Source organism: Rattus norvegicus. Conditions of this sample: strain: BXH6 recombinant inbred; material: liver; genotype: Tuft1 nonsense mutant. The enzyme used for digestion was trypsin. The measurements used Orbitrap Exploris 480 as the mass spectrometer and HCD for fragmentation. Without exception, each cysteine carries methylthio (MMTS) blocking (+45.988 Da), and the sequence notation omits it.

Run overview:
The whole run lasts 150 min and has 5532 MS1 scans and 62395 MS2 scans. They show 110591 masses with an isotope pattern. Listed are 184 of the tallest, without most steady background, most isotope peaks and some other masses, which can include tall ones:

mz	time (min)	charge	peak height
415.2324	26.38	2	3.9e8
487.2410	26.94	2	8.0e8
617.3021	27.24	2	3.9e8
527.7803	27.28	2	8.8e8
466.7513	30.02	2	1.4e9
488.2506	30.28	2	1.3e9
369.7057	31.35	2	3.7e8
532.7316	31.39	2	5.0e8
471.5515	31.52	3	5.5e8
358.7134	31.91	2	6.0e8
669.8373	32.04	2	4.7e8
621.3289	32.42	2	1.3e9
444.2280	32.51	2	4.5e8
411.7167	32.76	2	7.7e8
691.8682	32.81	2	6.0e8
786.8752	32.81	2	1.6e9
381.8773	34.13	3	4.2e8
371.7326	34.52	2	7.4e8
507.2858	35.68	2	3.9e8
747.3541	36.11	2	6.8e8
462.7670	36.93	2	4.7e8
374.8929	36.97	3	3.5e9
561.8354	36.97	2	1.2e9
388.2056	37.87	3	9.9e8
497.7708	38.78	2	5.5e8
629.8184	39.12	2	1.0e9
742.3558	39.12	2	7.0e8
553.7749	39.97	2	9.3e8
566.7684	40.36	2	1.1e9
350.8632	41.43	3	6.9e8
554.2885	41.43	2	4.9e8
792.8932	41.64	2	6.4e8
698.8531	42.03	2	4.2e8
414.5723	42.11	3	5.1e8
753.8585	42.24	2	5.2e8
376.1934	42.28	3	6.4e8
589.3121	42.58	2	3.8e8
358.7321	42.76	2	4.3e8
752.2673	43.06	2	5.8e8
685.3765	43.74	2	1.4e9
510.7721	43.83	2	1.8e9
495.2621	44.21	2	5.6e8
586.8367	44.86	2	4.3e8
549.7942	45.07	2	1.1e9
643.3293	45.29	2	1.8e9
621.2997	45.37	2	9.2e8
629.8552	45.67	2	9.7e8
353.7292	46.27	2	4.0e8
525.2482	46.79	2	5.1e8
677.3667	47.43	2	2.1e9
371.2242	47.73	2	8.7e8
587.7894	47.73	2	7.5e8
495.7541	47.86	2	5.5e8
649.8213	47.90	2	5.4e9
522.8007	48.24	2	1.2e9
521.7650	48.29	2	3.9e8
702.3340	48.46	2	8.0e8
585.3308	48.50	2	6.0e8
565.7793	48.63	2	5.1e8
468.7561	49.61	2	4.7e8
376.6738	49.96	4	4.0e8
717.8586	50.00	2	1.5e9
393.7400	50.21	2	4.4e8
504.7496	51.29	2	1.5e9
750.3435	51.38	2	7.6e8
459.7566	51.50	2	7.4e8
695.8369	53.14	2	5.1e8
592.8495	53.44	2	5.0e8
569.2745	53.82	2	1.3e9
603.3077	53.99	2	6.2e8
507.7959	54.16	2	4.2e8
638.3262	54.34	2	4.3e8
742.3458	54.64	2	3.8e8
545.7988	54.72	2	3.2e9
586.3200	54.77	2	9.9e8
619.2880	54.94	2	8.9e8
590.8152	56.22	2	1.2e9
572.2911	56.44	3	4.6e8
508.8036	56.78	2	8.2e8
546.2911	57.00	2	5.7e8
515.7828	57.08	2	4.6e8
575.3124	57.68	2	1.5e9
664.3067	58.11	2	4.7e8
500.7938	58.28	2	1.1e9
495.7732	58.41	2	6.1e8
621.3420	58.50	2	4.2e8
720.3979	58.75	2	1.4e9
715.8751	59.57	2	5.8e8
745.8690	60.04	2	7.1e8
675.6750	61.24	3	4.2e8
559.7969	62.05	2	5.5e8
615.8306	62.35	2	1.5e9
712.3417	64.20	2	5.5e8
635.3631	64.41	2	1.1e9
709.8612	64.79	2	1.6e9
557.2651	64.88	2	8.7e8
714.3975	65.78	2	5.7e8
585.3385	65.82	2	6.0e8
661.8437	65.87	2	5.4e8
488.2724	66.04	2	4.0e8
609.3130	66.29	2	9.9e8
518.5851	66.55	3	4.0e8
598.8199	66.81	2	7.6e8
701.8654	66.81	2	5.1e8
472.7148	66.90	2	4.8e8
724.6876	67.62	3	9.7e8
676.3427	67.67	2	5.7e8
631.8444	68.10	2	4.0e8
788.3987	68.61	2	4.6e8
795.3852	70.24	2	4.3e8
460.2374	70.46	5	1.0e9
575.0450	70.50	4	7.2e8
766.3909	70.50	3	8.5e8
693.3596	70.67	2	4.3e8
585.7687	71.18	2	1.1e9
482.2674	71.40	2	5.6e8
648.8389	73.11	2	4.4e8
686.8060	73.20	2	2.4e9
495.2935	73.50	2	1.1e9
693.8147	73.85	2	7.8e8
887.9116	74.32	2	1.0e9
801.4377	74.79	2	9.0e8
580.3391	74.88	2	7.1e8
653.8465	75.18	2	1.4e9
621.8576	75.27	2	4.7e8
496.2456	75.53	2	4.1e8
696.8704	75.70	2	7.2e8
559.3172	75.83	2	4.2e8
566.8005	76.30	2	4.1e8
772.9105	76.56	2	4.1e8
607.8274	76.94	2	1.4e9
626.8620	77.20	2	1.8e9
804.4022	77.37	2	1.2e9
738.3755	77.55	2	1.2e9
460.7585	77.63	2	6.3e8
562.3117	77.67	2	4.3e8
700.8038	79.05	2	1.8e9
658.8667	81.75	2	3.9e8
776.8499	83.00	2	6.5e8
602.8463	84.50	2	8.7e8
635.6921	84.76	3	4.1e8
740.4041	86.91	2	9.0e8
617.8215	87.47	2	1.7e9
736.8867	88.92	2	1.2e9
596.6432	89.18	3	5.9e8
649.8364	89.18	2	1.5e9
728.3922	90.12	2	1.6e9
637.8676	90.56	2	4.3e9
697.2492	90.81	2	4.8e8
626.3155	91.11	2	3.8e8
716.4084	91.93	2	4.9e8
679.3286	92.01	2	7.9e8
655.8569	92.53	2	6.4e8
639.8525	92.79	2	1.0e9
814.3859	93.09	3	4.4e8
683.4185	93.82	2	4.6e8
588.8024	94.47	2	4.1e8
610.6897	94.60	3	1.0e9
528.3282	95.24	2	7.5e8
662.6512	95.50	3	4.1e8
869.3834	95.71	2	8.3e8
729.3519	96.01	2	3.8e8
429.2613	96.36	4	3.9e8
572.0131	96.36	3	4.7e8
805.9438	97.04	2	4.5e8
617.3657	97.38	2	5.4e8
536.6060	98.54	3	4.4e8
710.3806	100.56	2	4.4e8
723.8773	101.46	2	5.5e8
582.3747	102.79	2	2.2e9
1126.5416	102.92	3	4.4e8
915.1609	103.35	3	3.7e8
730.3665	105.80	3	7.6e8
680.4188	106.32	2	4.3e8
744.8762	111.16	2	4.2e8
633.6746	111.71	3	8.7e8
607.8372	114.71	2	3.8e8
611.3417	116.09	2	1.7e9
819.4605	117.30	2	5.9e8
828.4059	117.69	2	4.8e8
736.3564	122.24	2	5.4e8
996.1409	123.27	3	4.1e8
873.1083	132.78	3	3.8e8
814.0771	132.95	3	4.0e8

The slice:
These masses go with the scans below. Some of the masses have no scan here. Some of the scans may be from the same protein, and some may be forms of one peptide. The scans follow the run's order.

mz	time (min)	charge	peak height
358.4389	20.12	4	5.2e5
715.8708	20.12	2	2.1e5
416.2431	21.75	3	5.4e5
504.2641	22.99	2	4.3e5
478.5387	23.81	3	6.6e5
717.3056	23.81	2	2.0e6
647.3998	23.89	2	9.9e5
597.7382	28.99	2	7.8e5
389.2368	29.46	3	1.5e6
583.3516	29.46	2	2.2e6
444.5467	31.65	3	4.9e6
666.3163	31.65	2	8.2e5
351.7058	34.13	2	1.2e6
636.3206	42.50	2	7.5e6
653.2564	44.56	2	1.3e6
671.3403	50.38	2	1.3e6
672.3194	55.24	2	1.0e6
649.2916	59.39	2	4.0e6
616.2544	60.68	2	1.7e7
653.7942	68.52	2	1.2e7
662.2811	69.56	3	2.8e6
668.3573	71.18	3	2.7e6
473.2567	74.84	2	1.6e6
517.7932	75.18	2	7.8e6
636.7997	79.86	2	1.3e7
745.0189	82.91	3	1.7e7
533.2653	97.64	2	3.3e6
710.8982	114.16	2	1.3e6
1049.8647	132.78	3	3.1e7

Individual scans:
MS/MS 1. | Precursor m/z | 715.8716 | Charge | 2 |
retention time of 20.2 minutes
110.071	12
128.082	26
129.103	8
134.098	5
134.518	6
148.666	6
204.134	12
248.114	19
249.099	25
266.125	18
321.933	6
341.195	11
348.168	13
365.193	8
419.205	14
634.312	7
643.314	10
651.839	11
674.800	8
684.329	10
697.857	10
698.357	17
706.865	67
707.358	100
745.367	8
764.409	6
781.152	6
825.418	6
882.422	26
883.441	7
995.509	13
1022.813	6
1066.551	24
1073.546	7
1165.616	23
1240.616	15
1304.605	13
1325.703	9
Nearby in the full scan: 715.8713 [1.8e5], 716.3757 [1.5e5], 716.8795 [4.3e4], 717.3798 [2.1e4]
Peptide call: QHVALHQEFHGK, 99%
From: Protein FMC1 homolog (Fmc1, Q4G012)
Labelled peaks:
  204.134 y2
  341.195 y3
  745.367 y6
  882.422 y7
  995.509 y8
  1066.551 y9
  1165.616 y10
  651.839 y11 2+
  266.125 b2
  365.193 b3
  129.103 y1-H2O
  248.114 b2-H2O
  249.099 b2-NH3
  348.168 b3-NH3
  419.205 b4-NH3
  634.312 b11-NH3 2+
  706.865 parent-H2O 2+
  707.358 parent-NH3 2+
  110.071 Imm-H

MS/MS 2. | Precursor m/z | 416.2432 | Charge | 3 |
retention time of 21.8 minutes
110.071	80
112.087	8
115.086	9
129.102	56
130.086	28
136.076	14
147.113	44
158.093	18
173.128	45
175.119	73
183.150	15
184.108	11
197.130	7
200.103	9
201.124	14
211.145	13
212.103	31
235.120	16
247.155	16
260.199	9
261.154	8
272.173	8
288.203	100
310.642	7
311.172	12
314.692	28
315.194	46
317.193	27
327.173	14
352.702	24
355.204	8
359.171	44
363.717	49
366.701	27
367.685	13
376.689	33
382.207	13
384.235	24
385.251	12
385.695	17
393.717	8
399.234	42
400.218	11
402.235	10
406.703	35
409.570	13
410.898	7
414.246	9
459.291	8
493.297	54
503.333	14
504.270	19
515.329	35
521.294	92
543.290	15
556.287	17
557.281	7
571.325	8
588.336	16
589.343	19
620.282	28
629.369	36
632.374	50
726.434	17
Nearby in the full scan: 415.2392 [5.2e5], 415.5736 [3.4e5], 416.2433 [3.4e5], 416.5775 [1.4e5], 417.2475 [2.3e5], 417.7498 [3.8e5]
Peptide call: RLNHPNVVAAR, 99%
From: Inhibitor of nuclear factor kappa-B kinase subunit beta (Ikbkb, Q9QY78)
Labelled peaks:
  175.119 y1
  317.193 y3
  515.329 y5
  629.369 y6
  315.194 y6 2+
  363.717 y7 2+
  384.235 b3
  521.294 b4
  261.154 b4 2+
  366.701 b6 2+
  158.093 y1-NH3
  399.234 y4-NH3
  355.204 y7-NH3 2+
  184.108 b3-NH3 2+
  504.270 b4-NH3
  493.297 a4
  311.172 int PNV
  110.071 Imm-H
  112.087 Imm-R-NH3

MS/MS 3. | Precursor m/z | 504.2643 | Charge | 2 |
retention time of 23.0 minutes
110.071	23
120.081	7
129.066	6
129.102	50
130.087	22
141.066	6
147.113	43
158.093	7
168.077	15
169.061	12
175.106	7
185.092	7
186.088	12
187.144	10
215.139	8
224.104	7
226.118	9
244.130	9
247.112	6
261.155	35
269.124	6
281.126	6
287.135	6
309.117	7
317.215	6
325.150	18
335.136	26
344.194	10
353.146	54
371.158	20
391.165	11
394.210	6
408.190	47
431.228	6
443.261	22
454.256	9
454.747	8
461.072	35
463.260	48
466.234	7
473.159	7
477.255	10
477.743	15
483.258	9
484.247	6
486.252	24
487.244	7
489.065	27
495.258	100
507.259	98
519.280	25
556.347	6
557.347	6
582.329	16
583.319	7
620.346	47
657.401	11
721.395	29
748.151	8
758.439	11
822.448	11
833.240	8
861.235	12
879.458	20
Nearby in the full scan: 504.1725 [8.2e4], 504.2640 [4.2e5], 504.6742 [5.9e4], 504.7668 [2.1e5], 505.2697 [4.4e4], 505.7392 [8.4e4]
Peptide call: QGTTLVM(+15.99)NK, 99%
From: Glutathione synthetase (Gss, P46413)
Labelled peaks:
  147.113 y1
  261.155 y2
  408.190 y3
  507.259 y4
  620.346 y5
  721.395 y6
  822.448 y7
  879.458 y8
  186.088 b2
  287.135 b3
  129.102 y1-H2O
  130.087 y1-NH3
  244.130 y2-NH3
  344.194 y3-CH4SO
  391.165 y3-NH3
  443.261 y4-CH4SO
  556.347 y5-CH4SO
  758.439 y7-CH4SO
  431.228 y8-H2O 2+
  168.077 b2-H2O
  169.061 b2-NH3
  269.124 b3-H2O
  371.158 b4-NH3
  483.258 b5-H2O
  484.247 b5-NH3
  582.329 b6-H2O
  158.093 a2
  495.258 parent-H2O 2+
  187.144 int TL-CO
  215.139 int TL
  247.112 int VM(+15.99)

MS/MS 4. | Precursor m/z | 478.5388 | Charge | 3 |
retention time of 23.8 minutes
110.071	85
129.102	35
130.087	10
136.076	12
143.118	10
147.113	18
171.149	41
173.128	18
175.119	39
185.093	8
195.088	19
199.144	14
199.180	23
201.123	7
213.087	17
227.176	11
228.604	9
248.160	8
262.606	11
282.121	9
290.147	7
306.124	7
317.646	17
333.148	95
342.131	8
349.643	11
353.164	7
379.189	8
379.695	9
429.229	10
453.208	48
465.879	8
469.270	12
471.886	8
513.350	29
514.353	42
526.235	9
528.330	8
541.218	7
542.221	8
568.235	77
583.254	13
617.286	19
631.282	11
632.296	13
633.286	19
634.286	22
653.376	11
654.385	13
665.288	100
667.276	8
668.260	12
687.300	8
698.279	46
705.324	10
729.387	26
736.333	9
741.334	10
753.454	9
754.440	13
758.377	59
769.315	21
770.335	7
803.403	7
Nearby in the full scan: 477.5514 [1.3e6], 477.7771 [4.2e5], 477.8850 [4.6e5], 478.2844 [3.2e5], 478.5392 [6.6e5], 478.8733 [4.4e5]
Peptide call: KYSM(+15.99)GDAPDYDR, 99%
From: Glutathione S-transferase Mu 2 (Gstm2, P08010)
Labelled peaks:
  175.119 y1
  290.147 y2
  453.208 y3
  568.235 y4
  665.288 y5
  333.148 y5 2+
  736.333 y6
  526.235 b4
  583.254 b5
  698.279 b6
  349.643 b6 2+
  769.315 b7
  634.286 b6-CH4SO
  705.324 b7-CH4SO
  136.076 Imm-Y

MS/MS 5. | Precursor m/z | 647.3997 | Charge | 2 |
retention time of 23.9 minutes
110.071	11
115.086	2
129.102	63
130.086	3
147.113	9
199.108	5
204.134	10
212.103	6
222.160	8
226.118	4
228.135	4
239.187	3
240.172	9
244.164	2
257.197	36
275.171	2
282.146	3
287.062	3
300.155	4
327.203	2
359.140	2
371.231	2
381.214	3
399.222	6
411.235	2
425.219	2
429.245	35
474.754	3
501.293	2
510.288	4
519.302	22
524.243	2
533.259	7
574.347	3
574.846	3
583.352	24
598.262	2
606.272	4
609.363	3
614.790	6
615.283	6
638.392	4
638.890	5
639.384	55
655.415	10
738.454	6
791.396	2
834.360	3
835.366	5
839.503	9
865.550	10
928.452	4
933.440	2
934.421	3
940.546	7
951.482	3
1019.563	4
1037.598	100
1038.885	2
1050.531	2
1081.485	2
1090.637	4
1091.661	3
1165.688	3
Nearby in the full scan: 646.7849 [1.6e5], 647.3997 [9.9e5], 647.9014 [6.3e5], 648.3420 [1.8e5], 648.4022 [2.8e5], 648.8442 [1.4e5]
Peptide call: KKPTTVPLPQGK, 99%
From: SEC63 homolog, protein translocation regulator (Sec63, A0A8I5ZYJ9)
Labelled peaks:
  147.113 y1
  204.134 y2
  429.245 y4
  639.384 y6
  738.454 y7
  839.503 y8
  940.546 y9
  1037.598 y10
  519.302 y10 2+
  1165.688 y11
  583.352 y11 2+
  257.197 b2
  655.415 b6
  865.550 b8
  574.347 b11 2+
  129.102 y1-H2O
  130.086 y1-NH3
  411.235 y4-H2O
  239.187 b2-H2O
  240.172 b2-NH3
  638.392 parent-H2O 2+
  638.890 parent-NH3 2+
  199.108 int PT
  226.118 int PQ
  282.146 int PTT-H2O
  300.155 int PTT
  327.203 int KPT
  399.222 int PTTV
  609.363 int PTTVPL
  574.846 b11 2+ M+1

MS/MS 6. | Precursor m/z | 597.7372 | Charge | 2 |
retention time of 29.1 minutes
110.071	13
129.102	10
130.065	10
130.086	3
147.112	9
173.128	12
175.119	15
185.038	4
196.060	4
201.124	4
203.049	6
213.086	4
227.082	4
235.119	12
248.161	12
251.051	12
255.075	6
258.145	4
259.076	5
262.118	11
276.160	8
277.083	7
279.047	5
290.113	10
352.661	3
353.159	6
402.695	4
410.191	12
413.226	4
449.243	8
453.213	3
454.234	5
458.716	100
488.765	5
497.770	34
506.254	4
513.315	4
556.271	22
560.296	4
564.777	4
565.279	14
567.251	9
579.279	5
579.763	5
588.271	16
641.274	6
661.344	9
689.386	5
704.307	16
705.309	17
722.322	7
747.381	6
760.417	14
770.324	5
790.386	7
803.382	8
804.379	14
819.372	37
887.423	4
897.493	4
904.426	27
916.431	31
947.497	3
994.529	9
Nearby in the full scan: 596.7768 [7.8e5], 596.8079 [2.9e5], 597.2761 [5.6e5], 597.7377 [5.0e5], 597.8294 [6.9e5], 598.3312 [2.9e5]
Peptide call: ECPPSETEEK, 99%
From: Malonyl-CoA decarboxylase, mitochondrial (Mlycd, Q920F5)
Labelled peaks:
  147.112 y1
  276.160 y2
  506.254 y4
  722.322 y6
  819.372 y7
  410.191 y7 2+
  916.431 y8
  458.716 y8 2+
  279.047 b2
  129.102 y1-H2O
  130.086 y1-NH3
  258.145 y2-H2O
  704.307 y6-H2O
  352.661 y6-H2O 2+
  251.051 a2
  641.274 int PPSETE

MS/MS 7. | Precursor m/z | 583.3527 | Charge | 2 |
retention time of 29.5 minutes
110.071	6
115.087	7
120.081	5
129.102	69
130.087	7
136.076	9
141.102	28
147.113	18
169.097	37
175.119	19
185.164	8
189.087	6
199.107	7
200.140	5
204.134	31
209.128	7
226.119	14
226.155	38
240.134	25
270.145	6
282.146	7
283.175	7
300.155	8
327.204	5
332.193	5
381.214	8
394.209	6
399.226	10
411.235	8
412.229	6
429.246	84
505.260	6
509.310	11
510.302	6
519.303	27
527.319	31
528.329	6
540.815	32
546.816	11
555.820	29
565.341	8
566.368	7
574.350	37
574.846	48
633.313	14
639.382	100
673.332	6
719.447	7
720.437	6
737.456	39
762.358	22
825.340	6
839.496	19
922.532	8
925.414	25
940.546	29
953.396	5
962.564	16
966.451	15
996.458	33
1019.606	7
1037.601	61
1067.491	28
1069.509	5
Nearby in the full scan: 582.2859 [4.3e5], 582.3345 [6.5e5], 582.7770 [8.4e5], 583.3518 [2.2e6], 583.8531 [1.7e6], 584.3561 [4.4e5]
Compared with scan 5, this peptide measures about 128.09 Da lighter. Shared peaks include that scan's y1, y2, y4, y6, y8, y9, y10 and y10 2+. Moved by the same mass, divided by the ion's charge: that scan's b6 to 527.319 (b5 here), b8 to 737.456 (b7 here), b11 2+ to 510.302 (b10 2+ here).
Peptide call: KPTTVPLPQGK, 99%
From: SEC63 homolog, protein translocation regulator (Sec63, A0A8I5ZYJ9)
Labelled peaks:
  147.113 y1
  204.134 y2
  332.193 y3
  429.246 y4
  639.382 y6
  839.496 y8
  940.546 y9
  1037.601 y10
  519.303 y10 2+
  226.155 b2
  327.204 b3
  527.319 b5
  737.456 b7
  962.564 b9
  510.302 b10 2+
  129.102 y1-H2O
  130.087 y1-NH3
  411.235 y4-H2O
  922.532 y9-H2O
  209.128 b2-NH3
  509.310 b5-H2O
  719.447 b7-H2O
  574.350 parent-H2O 2+
  199.107 int PT
  226.119 int PQ
  282.146 int PTT-H2O
  300.155 int PTT
  399.226 int PTTV
  574.846 parent-H2O 2+ M+1

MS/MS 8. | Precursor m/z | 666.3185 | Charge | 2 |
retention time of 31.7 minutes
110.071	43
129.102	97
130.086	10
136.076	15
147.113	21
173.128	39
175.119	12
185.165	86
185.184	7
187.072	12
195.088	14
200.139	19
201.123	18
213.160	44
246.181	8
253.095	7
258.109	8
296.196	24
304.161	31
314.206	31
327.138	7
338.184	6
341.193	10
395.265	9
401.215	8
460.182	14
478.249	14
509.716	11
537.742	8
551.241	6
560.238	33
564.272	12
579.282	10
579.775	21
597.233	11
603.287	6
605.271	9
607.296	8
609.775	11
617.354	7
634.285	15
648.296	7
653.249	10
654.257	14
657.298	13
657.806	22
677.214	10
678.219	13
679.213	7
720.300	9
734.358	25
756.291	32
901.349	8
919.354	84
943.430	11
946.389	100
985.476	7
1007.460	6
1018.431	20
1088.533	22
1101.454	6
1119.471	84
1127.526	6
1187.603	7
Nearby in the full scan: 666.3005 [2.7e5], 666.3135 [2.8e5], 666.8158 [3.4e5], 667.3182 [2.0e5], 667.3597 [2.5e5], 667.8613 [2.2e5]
Peptide call: LVTVYCEHGHK, 99%
From: 2-oxoadipate dehydrogenase complex component E1 (Dhtkd1, Q4KLP0)
Labelled peaks:
  147.113 y1
  341.193 y3
  478.249 y4
  607.296 y5
  756.291 y6
  919.354 y7
  460.182 y7 2+
  1018.431 y8
  509.716 y8 2+
  1119.471 y9
  560.238 y9 2+
  609.775 y10 2+
  213.160 b2
  314.206 b3
  129.102 y1-H2O
  130.086 y1-NH3
  901.349 y7-H2O
  1101.454 y9-H2O
  551.241 y9-H2O 2+
  296.196 b3-H2O
  395.265 b4-H2O
  185.165 a2
  657.806 parent-NH3 2+
  173.128 int VT-CO
  195.088 int HG
  201.123 int VT
  110.071 Imm-H
  136.076 Imm-Y

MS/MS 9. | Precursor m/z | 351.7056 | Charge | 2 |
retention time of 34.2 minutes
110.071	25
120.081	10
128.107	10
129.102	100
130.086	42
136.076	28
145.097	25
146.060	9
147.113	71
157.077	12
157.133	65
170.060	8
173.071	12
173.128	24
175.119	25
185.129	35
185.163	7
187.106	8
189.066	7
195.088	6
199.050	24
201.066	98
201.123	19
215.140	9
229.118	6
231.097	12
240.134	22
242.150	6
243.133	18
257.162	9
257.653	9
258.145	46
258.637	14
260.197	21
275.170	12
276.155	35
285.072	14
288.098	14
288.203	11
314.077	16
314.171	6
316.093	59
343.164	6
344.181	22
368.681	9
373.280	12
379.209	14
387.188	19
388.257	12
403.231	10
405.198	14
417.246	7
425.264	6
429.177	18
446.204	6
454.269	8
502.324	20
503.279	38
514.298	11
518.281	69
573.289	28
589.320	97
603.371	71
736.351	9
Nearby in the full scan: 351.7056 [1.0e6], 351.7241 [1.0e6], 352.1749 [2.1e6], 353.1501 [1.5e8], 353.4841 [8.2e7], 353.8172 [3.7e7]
Peptide call: LAGWAGK, 90%
From: Pterin-4-alpha-carbinolamine dehydratase (Pcbd1, A0ABK0LRS6)
Labelled peaks:
  147.113 y1
  275.170 y3
  518.281 y5
  589.320 y6
  185.129 b2
  242.150 b3
  129.102 y1-H2O
  130.086 y1-NH3
  187.106 y2-NH3
  257.162 y3-H2O
  258.145 y3-NH3
  157.133 a2

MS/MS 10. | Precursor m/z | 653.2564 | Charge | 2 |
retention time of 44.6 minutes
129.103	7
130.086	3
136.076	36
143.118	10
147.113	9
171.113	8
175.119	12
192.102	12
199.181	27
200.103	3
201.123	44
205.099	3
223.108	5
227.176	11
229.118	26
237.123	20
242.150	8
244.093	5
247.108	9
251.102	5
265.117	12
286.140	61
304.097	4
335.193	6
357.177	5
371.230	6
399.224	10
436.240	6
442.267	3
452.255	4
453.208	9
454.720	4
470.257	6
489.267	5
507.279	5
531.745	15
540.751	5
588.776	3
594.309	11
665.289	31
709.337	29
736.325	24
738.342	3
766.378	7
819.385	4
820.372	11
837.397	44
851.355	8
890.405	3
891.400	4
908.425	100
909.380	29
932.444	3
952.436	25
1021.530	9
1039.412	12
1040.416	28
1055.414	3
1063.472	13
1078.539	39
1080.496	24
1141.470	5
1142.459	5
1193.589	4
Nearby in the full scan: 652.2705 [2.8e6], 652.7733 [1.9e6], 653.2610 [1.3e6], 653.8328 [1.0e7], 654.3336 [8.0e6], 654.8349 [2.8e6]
Relative to scan 4, the neutral mass is about 128.10 Da lighter. The peaks in common include scan 4's y1, y3, y5 and y6.
Peptide call: YSM(+15.99)GDAPDYDR, 99%
From: Glutathione S-transferase Mu 2 (Gstm2, P08010)
Labelled peaks:
  175.119 y1
  453.208 y3
  665.289 y5
  736.325 y6
  851.355 y7
  1055.414 y9
  251.102 b2
  223.108 a2
  136.076 Imm-Y
Likely co-fragmented peptide: DLGLAQDSATSTK [z=2] - y1 147.113, b2 229.118, b3 286.140, y3 335.193, b4 399.224, y4 436.240, y5 507.279, y6 594.309, y7 709.337, y8 837.397, y11 1078.539

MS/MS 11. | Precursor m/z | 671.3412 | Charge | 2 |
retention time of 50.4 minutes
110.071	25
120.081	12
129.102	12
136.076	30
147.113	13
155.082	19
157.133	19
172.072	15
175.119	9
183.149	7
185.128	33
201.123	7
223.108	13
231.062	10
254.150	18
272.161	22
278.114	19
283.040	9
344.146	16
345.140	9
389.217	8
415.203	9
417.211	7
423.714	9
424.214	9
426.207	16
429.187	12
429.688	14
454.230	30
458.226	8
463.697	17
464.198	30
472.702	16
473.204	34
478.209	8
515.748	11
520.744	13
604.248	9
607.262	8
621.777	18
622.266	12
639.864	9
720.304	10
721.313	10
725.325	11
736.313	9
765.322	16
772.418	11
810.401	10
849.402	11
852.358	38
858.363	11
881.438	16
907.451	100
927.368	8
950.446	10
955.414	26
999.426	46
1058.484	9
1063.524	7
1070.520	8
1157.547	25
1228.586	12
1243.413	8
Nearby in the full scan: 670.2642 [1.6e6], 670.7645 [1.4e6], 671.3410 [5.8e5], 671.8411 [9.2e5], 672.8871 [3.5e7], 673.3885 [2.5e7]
Peptide call: IASYPAEQFTSK, 99%
From: Collagen type VI alpha 6 chain (Col6a6, D3ZL10)
Labelled peaks:
  147.113 y1
  810.401 y7
  907.451 y8
  454.230 y8 2+
  1070.520 y9
  1157.547 y10
  1228.586 y11
  185.128 b2
  272.161 b3
  129.102 y1-H2O
  254.150 b3-H2O
  417.211 b4-H2O
  157.133 a2
  120.081 Imm-F
  136.076 Imm-Y

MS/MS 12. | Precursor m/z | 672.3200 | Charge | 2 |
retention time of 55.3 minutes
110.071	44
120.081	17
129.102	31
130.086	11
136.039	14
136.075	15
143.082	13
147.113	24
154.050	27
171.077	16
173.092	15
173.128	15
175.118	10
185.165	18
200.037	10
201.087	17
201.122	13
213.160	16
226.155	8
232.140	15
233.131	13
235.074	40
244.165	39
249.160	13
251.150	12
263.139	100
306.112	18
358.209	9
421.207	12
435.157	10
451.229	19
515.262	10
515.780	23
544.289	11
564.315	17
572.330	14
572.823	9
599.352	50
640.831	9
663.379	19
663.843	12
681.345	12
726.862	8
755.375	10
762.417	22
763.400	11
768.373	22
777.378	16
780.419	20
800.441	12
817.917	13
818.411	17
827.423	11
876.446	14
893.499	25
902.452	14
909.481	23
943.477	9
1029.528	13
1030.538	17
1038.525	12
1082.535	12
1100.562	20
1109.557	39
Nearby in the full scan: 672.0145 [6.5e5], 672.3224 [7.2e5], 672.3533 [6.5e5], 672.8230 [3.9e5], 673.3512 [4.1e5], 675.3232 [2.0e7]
Peptide call: SM(+15.99)AEFYPNLQK, 99%
From: StAR-related lipid transfer domain containing 5 (Stard5, A0ABK0LUE0)
Labelled peaks:
  147.113 y1
  599.352 y5
  762.417 y6
  909.481 y7
  1038.525 y8
  1109.557 y9
  235.074 b2
  306.112 b3
  435.157 b4
  129.102 y1-H2O
  130.086 y1-NH3
  171.077 b2-CH4SO
  120.081 Imm-F
  136.075 Imm-Y

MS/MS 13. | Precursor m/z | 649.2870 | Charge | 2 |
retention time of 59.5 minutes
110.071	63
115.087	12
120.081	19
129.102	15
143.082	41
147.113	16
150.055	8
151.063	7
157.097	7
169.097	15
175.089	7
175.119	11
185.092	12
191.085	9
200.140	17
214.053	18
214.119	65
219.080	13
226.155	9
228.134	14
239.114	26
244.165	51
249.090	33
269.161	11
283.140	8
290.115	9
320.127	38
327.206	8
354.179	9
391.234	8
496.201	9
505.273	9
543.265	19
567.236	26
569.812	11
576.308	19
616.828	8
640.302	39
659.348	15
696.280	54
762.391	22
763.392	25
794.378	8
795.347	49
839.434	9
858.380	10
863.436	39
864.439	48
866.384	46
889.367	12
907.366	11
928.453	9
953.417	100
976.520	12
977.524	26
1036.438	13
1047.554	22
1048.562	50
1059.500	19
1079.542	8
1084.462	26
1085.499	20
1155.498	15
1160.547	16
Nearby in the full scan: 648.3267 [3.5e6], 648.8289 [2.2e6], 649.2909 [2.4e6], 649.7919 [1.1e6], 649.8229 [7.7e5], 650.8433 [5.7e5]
Peptide call: AAAMSAVEAATCR, 99%
From: Pyrroline-5-carboxylate reductase 3 (Pycr3, A0A8I5Y6S6)
Labelled peaks:
  175.119 y1
  496.201 y4
  567.236 y5
  696.280 y6
  795.347 y7
  866.384 y8
  953.417 y9
  1084.462 y10
  1155.498 y11
  143.082 b2
  214.119 b3
  115.087 a2
  290.115 int AMS
Likely co-fragmented peptide: TM(+15.99)ALTWASSGVR [z=2] - b2 249.090, b3 320.127, y5 505.273, y6 576.308, y7 762.391, y8 863.436, y9 976.520, y10 1047.554

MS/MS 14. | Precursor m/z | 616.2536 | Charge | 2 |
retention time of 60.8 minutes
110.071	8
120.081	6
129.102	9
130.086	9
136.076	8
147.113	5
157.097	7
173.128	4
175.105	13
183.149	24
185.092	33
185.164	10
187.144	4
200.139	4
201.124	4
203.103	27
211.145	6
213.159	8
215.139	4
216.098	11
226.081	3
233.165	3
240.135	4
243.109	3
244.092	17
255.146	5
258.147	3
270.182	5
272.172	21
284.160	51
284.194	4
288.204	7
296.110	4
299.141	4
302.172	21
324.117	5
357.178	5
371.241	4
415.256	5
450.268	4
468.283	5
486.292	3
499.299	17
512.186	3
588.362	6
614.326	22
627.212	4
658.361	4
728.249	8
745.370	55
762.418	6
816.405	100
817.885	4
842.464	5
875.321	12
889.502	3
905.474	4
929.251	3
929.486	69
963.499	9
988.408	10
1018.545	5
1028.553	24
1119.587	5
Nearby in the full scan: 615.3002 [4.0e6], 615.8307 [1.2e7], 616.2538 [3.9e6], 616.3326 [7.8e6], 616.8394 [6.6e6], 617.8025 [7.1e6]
Peptide call: NELFTDSECK, 90%
From: Malonyl-CoA decarboxylase, mitochondrial (Mlycd, Q920F5)
Labelled peaks:
  147.113 y1
  296.110 y2
  512.186 y4
  627.212 y5
  875.321 y7
  988.408 y8
  244.092 b2
  357.178 b3
  129.102 y1-H2O
  130.086 y1-NH3
  226.081 b2-H2O
  216.098 a2
  120.081 Imm-F
Likely co-fragmented peptide: TTVLAMDQVPR [z=2] - b2 203.103, y2 272.172, b3 302.172, y3 371.241, b4 415.256, b5 486.292, y4 499.299, y5 614.326, y6 745.370, y7 816.405, y8 929.486, y9 1028.553

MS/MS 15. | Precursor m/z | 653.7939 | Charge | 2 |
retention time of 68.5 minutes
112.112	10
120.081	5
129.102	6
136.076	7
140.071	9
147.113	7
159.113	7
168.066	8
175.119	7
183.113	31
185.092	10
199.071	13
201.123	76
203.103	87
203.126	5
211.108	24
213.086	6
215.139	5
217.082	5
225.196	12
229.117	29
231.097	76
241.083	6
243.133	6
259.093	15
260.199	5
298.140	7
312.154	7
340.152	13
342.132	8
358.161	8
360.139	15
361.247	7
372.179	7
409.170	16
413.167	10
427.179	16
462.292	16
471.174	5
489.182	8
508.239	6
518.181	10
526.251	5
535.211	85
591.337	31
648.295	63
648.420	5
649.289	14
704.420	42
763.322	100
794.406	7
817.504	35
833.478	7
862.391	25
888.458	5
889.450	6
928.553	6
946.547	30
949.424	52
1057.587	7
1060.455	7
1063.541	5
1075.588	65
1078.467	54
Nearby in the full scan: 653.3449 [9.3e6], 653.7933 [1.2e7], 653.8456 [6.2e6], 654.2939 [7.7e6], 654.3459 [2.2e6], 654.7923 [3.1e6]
Peptide call: EVESVDLPNCR, 99%
From: Serum paraoxonase/arylesterase 2 (Pon2, Q6AXM8)
Labelled peaks:
  175.119 y1
  535.211 y4
  648.295 y5
  763.322 y6
  862.391 y7
  949.424 y8
  1078.467 y9
  229.117 b2
  358.161 b3
  518.181 y4-NH3
  1060.455 y9-H2O
  211.108 b2-H2O
  340.152 b3-H2O
  427.179 b4-H2O
  526.251 b5-H2O
  201.123 a2
  199.071 int ES-H2O
  217.082 int ES
Likely co-fragmented peptide: TEEELLETTLK [z=2] - y1 147.113, b2 231.097, y2 260.199, b3 360.139, y3 361.247, y4 462.292, b4 489.182, y5 591.337, y6 704.420, y7 817.504, y8 946.547, y9 1075.588

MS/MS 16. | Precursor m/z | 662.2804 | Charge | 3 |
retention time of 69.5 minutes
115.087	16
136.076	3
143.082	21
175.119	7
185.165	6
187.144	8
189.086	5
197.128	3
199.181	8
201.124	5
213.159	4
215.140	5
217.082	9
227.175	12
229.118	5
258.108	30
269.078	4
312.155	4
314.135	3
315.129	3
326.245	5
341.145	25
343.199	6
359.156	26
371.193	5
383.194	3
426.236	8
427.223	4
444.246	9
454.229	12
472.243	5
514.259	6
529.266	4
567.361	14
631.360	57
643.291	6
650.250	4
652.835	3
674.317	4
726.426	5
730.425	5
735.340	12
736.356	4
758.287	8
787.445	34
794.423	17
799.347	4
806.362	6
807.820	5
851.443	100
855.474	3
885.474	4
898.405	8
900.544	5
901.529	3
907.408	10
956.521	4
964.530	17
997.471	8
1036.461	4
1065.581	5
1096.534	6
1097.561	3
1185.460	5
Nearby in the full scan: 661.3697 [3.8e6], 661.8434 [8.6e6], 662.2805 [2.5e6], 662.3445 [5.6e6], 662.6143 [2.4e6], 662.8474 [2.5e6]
Peptide call: AADLVSENCETYEAHMR, 99%
From: Selenocysteine lyase (Scly, Q68FT9)
Labelled peaks:
  175.119 y1
  514.259 y4
  806.362 y6
  907.408 y7
  1036.461 y8
  650.250 y10 2+
  758.287 y12 2+
  807.820 y13 2+
  143.082 b2
  258.108 b3
  371.193 b4
  115.087 a2
  343.199 a4
  136.076 Imm-Y
Likely co-fragmented peptide: AADTIGYPVM(+15.99)IR [z=2] - b4 359.156, b5 472.243, b6 529.266, y5 631.360, y6 794.423, y7 851.443, y8 964.530, y9 1065.581

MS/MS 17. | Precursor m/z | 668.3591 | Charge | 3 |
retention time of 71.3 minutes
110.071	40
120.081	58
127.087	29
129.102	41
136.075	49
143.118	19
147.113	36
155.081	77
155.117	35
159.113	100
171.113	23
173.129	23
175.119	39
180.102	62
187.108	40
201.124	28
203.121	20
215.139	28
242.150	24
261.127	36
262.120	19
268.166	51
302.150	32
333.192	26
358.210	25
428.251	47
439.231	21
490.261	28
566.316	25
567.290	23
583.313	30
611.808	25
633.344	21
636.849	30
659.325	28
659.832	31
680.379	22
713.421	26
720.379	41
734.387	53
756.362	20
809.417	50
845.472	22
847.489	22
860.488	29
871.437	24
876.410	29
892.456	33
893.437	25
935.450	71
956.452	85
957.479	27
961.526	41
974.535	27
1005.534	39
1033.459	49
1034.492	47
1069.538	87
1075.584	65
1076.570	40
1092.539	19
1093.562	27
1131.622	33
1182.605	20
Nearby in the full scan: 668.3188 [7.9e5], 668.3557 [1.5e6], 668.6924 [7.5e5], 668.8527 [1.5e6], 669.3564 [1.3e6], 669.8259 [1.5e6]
Peptide call: SVEESAGLVGLQLPHQPGGK, 90%
From: Protein FMC1 homolog (Fmc1, Q4G012)
Labelled peaks:
  147.113 y1
  358.210 y4
  720.379 y7
  961.526 y9
  1131.622 y11
  566.316 y11 2+
  187.108 b2
  129.102 y1-H2O
  159.113 a2
  110.071 Imm-H

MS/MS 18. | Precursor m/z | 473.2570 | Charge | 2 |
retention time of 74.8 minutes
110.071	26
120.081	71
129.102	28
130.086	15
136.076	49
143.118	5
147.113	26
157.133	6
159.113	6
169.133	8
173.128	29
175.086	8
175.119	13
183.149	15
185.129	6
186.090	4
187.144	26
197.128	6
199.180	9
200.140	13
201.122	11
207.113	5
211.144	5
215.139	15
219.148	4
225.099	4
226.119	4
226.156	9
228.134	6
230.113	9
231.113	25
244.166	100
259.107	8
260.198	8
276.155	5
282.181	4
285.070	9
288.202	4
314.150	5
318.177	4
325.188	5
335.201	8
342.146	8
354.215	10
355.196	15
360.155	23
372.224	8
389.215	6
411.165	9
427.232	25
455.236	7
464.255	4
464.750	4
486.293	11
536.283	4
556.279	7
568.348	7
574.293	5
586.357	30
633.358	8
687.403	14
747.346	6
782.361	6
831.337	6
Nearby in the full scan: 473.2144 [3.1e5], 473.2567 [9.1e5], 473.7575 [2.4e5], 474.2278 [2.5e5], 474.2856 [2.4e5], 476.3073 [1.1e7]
Peptide call: (-17.03)-QFTLTQPK, 99%
From: Ig-like domain-containing protein (ENSRNOG00000065670, A0A8I6A668)
Labelled peaks:
  147.113 y1
  244.166 y2
  372.224 y3
  586.357 y5
  687.403 y6
  259.107 b2
  360.155 b3
  574.293 b5
  129.102 y1-H2O
  130.086 y1-NH3
  226.156 y2-H2O
  354.215 y3-H2O
  355.196 y3-NH3
  228.134 y4-H2O 2+
  568.348 y5-H2O
  335.201 y6-H2O 2+
  342.146 b3-H2O
  556.279 b5-H2O
  231.113 a2
  464.255 parent-H2O 2+
  187.144 int TL-CO
  197.128 int TL-H2O
  215.139 int TL
  226.119 int QP
  230.113 int TQ
  120.081 Imm-F

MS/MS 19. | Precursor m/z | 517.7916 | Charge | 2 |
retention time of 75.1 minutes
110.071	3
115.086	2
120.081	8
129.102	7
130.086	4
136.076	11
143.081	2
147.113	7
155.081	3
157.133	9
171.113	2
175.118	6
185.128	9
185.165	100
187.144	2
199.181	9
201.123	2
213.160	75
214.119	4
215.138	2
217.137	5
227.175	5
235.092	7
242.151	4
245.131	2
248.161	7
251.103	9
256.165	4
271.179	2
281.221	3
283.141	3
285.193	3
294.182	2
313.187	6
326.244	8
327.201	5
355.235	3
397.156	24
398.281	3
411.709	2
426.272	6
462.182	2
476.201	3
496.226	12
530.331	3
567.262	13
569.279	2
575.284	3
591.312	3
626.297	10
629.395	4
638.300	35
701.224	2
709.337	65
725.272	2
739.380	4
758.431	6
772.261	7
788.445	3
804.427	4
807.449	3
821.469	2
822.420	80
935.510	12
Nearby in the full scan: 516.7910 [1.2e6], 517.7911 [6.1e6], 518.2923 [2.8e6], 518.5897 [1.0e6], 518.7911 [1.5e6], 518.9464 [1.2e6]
Peptide call: VLLAAAVCTK, 99%
From: Coatomer subunit delta (Arcn1, Q66H80)
Labelled peaks:
  147.113 y1
  248.161 y2
  397.156 y3
  496.226 y4
  567.262 y5
  638.300 y6
  709.337 y7
  822.420 y8
  411.709 y8 2+
  935.510 y9
  213.160 b2
  326.244 b3
  129.102 y1-H2O
  130.086 y1-NH3
  185.165 a2
  157.133 int LA-CO
  171.113 int AV
  185.128 int LA
  199.181 int LL-CO
  214.119 int AAA
  227.175 int LL
  242.151 int AAV
  313.187 int AAAV
  327.201 int LAAA
Likely co-fragmented peptide: AALDGTPGMIGYGMAK [z=3] - b2 143.081, b3 256.165, y5 569.279, y6 626.297, y7 739.380

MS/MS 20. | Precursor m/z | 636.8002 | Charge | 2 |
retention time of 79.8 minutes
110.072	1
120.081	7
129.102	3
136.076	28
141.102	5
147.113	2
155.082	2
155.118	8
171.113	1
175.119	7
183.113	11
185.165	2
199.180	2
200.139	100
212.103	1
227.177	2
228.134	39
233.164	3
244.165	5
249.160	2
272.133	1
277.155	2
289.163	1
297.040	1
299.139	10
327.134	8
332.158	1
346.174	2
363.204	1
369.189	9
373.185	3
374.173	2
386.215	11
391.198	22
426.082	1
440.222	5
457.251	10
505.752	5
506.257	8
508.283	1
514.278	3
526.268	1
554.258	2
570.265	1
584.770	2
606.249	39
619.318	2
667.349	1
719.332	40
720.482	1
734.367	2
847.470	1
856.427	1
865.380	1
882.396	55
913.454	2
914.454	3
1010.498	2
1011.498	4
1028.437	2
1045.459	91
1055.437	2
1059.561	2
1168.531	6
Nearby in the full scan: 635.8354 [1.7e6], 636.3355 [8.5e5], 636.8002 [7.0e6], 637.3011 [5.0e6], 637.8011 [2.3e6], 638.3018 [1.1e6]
Peptide call: NIYYLCAPNR, 99%
From: Heat shock protein 75 kDa, mitochondrial (Trap1, Q5XHZ0)
Labelled peaks:
  175.119 y1
  289.163 y2
  386.215 y3
  457.251 y4
  606.249 y5
  719.332 y6
  882.396 y7
  1045.459 y8
  228.134 b2
  391.198 b3
  554.258 b4
  667.349 b5
  272.133 y2-NH3
  369.189 y3-NH3
  440.222 y4-NH3
  1028.437 y8-NH3
  373.185 b3-H2O
  374.173 b3-NH3
  200.139 a2
  363.204 a3
  526.268 a4
  212.103 int PN
  249.160 int IY-CO
  277.155 int IY
  299.139 int YY-CO
  327.134 int YY
  136.076 Imm-Y

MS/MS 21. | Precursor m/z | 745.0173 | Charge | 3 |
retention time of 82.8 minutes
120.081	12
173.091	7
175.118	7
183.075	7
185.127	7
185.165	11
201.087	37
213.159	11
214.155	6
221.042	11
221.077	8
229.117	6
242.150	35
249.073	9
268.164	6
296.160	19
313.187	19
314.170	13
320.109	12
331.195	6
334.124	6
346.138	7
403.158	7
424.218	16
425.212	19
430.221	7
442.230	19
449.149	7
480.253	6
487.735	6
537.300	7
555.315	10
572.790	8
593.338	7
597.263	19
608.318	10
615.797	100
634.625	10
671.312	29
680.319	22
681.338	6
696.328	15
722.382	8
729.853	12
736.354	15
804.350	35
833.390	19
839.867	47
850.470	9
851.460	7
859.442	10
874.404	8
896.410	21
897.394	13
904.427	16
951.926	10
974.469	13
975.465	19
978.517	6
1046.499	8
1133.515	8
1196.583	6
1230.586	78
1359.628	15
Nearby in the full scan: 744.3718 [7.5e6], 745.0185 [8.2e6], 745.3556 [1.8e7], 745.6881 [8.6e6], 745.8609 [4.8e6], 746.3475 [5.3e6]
Peptide call: EALQLACVEPSAAAHVGDSYR, 99%
From: Haloacid dehalogenase-like hydrolase domain-containing protein 3 (Hdhd3, A6J7V3)
Labelled peaks:
  175.118 y1
  425.212 y3
  597.263 y5
  696.328 y6
  833.390 y7
  904.427 y8
  975.465 y9
  1046.499 y10
  1230.586 y12
  615.797 y12 2+
  1359.628 y13
  680.319 y13 2+
  729.853 y14 2+
  804.350 y15 2+
  839.867 y16 2+
  896.410 y17 2+
  201.087 b2
  314.170 b3
  442.230 b4
  555.315 b5
  671.312 y13-H2O 2+
  951.926 y18-NH3 2+
  183.075 b2-H2O
  296.160 b3-H2O
  424.218 b4-H2O
  537.300 b5-H2O
  173.091 a2
  185.127 int AL
  214.155 int LQ-CO
  221.042 int AC
  221.077 int CV-CO
  229.117 int VE
  242.150 int LQ
  249.073 int CV
  313.187 int ALQ
  320.109 int ACV
  334.124 int LAC
  449.149 int ACVE

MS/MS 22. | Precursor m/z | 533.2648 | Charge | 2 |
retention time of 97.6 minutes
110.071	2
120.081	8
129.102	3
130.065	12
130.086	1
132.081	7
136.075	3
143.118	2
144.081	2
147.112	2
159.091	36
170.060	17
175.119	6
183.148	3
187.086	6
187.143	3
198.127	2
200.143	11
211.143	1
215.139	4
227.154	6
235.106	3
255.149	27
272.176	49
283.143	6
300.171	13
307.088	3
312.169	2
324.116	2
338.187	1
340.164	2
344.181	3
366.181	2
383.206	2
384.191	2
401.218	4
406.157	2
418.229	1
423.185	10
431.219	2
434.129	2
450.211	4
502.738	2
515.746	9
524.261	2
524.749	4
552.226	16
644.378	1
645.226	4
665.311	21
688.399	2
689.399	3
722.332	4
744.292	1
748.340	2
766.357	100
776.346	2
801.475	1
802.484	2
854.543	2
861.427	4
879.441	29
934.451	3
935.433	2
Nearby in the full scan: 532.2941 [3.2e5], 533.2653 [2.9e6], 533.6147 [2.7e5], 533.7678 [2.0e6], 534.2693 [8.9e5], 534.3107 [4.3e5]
Peptide call: WLTLEVCR, 99%
From: Muscleblind-like protein 1 (Mbnl1, A0A8I6B1J2) (or a close relative)
Labelled peaks:
  175.119 y1
  324.116 y2
  423.185 y3
  552.226 y4
  665.311 y5
  766.357 y6
  879.441 y7
  300.171 b2
  401.218 b3
  307.088 y2-NH3
  406.157 y3-NH3
  861.427 y7-H2O
  431.219 y7-H2O 2+
  383.206 b3-H2O
  272.176 a2
  524.261 parent-H2O 2+
  524.749 parent-NH3 2+
  187.143 int LT-CO
  215.139 int LT
  344.181 int TLE
  159.091 Imm-W

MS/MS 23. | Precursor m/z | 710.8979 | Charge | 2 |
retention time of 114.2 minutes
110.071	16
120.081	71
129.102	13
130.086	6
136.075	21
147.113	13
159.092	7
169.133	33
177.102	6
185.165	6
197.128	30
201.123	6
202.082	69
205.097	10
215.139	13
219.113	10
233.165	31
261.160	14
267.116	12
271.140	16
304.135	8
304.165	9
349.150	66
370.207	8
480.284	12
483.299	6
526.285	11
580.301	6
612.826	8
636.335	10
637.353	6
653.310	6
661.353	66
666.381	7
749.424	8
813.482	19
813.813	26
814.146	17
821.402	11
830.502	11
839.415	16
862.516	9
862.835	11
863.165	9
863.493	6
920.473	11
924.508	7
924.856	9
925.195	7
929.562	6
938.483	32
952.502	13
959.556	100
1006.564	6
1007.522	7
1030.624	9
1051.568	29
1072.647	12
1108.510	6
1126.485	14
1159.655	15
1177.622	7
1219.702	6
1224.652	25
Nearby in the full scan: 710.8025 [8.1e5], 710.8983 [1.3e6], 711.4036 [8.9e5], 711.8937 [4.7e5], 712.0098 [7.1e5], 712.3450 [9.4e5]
Peptide call: SNFLPLLNVEFK, 99%
From: DENN domain containing 4C (Dennd4c, A0ABK0L1E9)
Labelled peaks:
  147.113 y1
  636.335 y5
  749.424 y6
  862.516 y7
  959.556 y8
  480.284 y8 2+
  1072.647 y9
  1219.702 y10
  202.082 b2
  349.150 b3
  129.102 y1-H2O
  130.086 y1-NH3
  666.381 int PLLNVE
  120.081 Imm-F

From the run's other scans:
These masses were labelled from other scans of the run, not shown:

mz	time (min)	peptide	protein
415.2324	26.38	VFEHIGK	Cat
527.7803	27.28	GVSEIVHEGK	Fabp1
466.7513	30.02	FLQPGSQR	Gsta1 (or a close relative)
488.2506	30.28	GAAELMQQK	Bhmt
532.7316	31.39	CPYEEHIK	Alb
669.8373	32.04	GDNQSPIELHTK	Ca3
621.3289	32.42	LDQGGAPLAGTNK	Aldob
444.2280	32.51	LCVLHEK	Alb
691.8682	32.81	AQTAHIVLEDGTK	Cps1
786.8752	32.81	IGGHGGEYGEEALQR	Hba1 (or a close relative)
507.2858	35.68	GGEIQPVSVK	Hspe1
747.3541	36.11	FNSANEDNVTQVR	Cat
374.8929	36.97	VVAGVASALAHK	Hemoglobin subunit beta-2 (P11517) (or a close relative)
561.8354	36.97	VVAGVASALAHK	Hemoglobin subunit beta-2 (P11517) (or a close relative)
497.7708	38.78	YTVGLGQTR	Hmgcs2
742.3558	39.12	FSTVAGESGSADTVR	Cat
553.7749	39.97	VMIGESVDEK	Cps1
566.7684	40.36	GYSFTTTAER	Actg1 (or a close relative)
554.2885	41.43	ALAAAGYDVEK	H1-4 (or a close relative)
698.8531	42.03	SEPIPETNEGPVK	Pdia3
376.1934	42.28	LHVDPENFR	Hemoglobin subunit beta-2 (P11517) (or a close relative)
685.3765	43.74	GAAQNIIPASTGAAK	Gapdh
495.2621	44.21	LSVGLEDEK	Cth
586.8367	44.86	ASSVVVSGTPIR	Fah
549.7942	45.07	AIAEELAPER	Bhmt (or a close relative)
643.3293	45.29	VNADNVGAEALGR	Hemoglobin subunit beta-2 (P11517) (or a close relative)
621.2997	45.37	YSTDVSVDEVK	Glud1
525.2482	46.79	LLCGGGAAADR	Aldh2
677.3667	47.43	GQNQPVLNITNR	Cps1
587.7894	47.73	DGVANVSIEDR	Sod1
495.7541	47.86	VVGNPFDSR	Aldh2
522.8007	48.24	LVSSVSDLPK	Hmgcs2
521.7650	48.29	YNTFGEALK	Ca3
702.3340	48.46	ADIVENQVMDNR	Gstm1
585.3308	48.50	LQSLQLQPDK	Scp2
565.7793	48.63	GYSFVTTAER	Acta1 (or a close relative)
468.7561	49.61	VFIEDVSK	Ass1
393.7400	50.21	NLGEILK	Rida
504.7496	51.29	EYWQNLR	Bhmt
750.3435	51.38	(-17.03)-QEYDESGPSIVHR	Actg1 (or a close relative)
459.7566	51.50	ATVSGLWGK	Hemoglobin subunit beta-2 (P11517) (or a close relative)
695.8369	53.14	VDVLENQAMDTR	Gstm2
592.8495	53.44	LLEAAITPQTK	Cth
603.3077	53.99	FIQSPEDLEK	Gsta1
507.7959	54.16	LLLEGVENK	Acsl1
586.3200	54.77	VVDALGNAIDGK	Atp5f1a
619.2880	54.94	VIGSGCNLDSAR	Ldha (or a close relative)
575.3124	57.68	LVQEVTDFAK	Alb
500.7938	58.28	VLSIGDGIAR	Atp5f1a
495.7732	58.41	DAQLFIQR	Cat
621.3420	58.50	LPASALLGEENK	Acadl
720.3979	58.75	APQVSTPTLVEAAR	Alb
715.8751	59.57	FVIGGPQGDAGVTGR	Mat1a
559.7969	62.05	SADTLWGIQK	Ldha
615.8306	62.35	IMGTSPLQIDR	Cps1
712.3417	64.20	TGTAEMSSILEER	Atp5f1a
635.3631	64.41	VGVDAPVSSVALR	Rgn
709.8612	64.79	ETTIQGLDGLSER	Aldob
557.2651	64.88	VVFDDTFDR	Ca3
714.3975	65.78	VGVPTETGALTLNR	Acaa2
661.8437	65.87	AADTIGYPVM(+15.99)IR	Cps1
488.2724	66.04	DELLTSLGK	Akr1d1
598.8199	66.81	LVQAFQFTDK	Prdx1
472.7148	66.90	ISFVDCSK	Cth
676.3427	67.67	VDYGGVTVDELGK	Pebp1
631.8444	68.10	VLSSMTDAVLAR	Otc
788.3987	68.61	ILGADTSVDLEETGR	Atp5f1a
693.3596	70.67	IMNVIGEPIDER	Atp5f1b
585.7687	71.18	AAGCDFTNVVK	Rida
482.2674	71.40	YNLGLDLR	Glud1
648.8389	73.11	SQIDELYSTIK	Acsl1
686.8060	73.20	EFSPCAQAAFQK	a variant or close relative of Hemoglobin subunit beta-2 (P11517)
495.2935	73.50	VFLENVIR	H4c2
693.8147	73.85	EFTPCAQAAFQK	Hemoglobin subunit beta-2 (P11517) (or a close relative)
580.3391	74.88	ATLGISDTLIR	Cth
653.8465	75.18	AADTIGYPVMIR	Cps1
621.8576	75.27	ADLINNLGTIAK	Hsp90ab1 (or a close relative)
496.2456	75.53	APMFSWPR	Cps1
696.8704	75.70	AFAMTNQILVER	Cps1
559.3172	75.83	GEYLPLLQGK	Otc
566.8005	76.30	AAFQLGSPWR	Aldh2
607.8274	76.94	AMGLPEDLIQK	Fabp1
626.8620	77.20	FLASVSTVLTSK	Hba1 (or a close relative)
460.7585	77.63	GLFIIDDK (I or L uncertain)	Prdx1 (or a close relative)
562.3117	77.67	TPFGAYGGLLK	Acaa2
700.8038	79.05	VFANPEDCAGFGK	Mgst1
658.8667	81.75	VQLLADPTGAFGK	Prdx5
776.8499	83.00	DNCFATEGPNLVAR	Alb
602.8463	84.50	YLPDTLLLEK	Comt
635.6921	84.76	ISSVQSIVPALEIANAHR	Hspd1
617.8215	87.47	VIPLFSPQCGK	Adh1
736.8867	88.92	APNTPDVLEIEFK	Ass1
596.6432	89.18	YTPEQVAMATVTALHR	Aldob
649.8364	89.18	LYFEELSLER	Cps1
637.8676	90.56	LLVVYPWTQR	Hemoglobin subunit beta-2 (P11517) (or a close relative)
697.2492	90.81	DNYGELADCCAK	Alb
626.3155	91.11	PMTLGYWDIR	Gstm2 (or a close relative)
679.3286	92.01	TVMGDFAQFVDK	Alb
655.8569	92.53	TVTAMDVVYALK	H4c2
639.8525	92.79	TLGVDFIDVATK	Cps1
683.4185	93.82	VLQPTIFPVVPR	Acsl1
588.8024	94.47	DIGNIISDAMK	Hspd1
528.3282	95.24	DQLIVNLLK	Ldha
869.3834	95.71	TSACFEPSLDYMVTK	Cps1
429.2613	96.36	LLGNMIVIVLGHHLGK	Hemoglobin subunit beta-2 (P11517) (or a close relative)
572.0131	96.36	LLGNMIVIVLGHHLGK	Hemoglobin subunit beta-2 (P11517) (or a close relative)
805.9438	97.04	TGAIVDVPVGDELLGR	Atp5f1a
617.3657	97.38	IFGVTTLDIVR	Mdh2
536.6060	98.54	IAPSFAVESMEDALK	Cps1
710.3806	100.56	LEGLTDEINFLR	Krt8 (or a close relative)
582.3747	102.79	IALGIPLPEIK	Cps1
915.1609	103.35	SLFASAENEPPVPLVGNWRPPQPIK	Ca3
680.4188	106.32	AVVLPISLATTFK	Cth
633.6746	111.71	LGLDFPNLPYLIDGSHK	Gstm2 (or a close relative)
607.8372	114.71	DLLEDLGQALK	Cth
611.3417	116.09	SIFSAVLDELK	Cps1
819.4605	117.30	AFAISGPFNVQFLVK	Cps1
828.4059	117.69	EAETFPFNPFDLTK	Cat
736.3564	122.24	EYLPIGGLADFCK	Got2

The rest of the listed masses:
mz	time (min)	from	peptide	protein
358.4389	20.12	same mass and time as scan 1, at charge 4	QHVALHQEFHGK	Fmc1
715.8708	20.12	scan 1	QHVALHQEFHGK	Fmc1
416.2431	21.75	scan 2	RLNHPNVVAAR	Ikbkb
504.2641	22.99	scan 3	QGTTLVM(+15.99)NK	Gss
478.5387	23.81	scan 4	KYSM(+15.99)GDAPDYDR	Gstm2
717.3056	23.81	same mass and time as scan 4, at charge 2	KYSM(+15.99)GDAPDYDR	Gstm2
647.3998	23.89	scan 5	KKPTTVPLPQGK	Sec63
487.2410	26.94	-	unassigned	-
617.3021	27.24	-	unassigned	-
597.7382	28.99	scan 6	ECPPSETEEK	Mlycd
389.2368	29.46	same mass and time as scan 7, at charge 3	KPTTVPLPQGK	Sec63
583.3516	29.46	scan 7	KPTTVPLPQGK	Sec63
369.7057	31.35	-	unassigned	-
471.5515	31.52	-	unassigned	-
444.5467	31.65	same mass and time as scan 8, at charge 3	LVTVYCEHGHK	Dhtkd1
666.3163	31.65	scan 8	LVTVYCEHGHK	Dhtkd1
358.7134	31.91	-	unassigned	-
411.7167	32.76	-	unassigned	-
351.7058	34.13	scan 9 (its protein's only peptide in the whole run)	LAGWAGK	Pcbd1 (rests on one peptide)
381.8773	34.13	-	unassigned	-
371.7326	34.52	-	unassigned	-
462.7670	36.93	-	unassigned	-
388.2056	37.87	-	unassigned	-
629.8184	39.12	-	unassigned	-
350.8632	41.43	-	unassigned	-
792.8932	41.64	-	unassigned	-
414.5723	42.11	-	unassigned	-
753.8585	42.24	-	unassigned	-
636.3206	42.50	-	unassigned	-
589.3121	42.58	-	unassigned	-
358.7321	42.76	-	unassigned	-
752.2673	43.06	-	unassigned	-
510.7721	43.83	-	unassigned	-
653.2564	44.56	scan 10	YSM(+15.99)GDAPDYDR	Gstm2
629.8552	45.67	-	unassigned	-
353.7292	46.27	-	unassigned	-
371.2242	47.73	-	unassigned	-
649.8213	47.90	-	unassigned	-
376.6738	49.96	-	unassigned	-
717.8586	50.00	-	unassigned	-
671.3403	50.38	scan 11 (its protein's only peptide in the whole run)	IASYPAEQFTSK	Col6a6 (rests on one peptide)
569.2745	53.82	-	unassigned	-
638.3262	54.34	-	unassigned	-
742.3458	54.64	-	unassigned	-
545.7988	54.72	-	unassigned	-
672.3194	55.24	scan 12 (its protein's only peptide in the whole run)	SM(+15.99)AEFYPNLQK	Stard5 (rests on one peptide)
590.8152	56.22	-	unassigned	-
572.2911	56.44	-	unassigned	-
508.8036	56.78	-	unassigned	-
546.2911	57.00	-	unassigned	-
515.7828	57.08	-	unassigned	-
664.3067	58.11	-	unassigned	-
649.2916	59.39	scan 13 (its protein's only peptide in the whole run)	AAAMSAVEAATCR	Pycr3 (rests on one peptide)
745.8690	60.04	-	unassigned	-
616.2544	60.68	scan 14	NELFTDSECK	Mlycd
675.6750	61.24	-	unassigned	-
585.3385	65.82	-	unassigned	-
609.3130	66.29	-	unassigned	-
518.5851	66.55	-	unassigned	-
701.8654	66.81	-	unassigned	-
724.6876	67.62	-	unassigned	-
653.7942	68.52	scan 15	EVESVDLPNCR	Pon2
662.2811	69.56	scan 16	AADLVSENCETYEAHMR	Scly
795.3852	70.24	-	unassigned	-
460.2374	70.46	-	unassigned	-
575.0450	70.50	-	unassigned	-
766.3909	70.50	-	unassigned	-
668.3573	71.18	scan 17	SVEESAGLVGLQLPHQPGGK	Fmc1
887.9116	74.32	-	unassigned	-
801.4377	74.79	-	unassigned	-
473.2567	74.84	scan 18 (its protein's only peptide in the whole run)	(-17.03)-QFTLTQPK	Ig-like domain-containing protein (A0A8I6A668) (rests on one peptide)
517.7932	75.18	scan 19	VLLAAAVCTK	Arcn1
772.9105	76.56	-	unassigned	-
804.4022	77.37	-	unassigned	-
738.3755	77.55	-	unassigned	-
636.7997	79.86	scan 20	NIYYLCAPNR	Trap1
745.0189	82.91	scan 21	EALQLACVEPSAAAHVGDSYR	Hdhd3
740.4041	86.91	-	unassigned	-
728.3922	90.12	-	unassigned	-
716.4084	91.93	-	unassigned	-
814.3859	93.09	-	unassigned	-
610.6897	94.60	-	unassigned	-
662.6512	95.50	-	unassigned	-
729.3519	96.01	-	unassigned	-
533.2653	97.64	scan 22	WLTLEVCR	Mbnl1 (or a close relative)
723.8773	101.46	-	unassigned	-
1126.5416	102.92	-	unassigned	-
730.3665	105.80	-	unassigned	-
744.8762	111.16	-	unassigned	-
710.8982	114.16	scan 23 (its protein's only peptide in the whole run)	SNFLPLLNVEFK	Dennd4c (rests on one peptide)
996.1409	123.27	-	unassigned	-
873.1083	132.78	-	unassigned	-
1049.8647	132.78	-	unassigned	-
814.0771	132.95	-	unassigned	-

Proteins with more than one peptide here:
- Scans 1 and 17: 2 peptides of Protein FMC1 homolog (Fmc1, Q4G012). These scans cover residues 75-86 and 90-109 of its 113 residues.
- Scans 4 and 10: 2 peptides of Glutathione S-transferase Mu 2 (Gstm2, P08010). These scans cover residues 32-43 of its 218 residues.
- Scans 5 and 7: 2 peptides of SEC63 homolog, protein translocation regulator (Sec63, A0A8I5ZYJ9). These scans cover residues 534-545 of its 760 residues.
- Scans 6 and 14: 2 peptides of Malonyl-CoA decarboxylase, mitochondrial (Mlycd, Q920F5). These scans cover residues 270-279 and 351-360 of its 492 residues.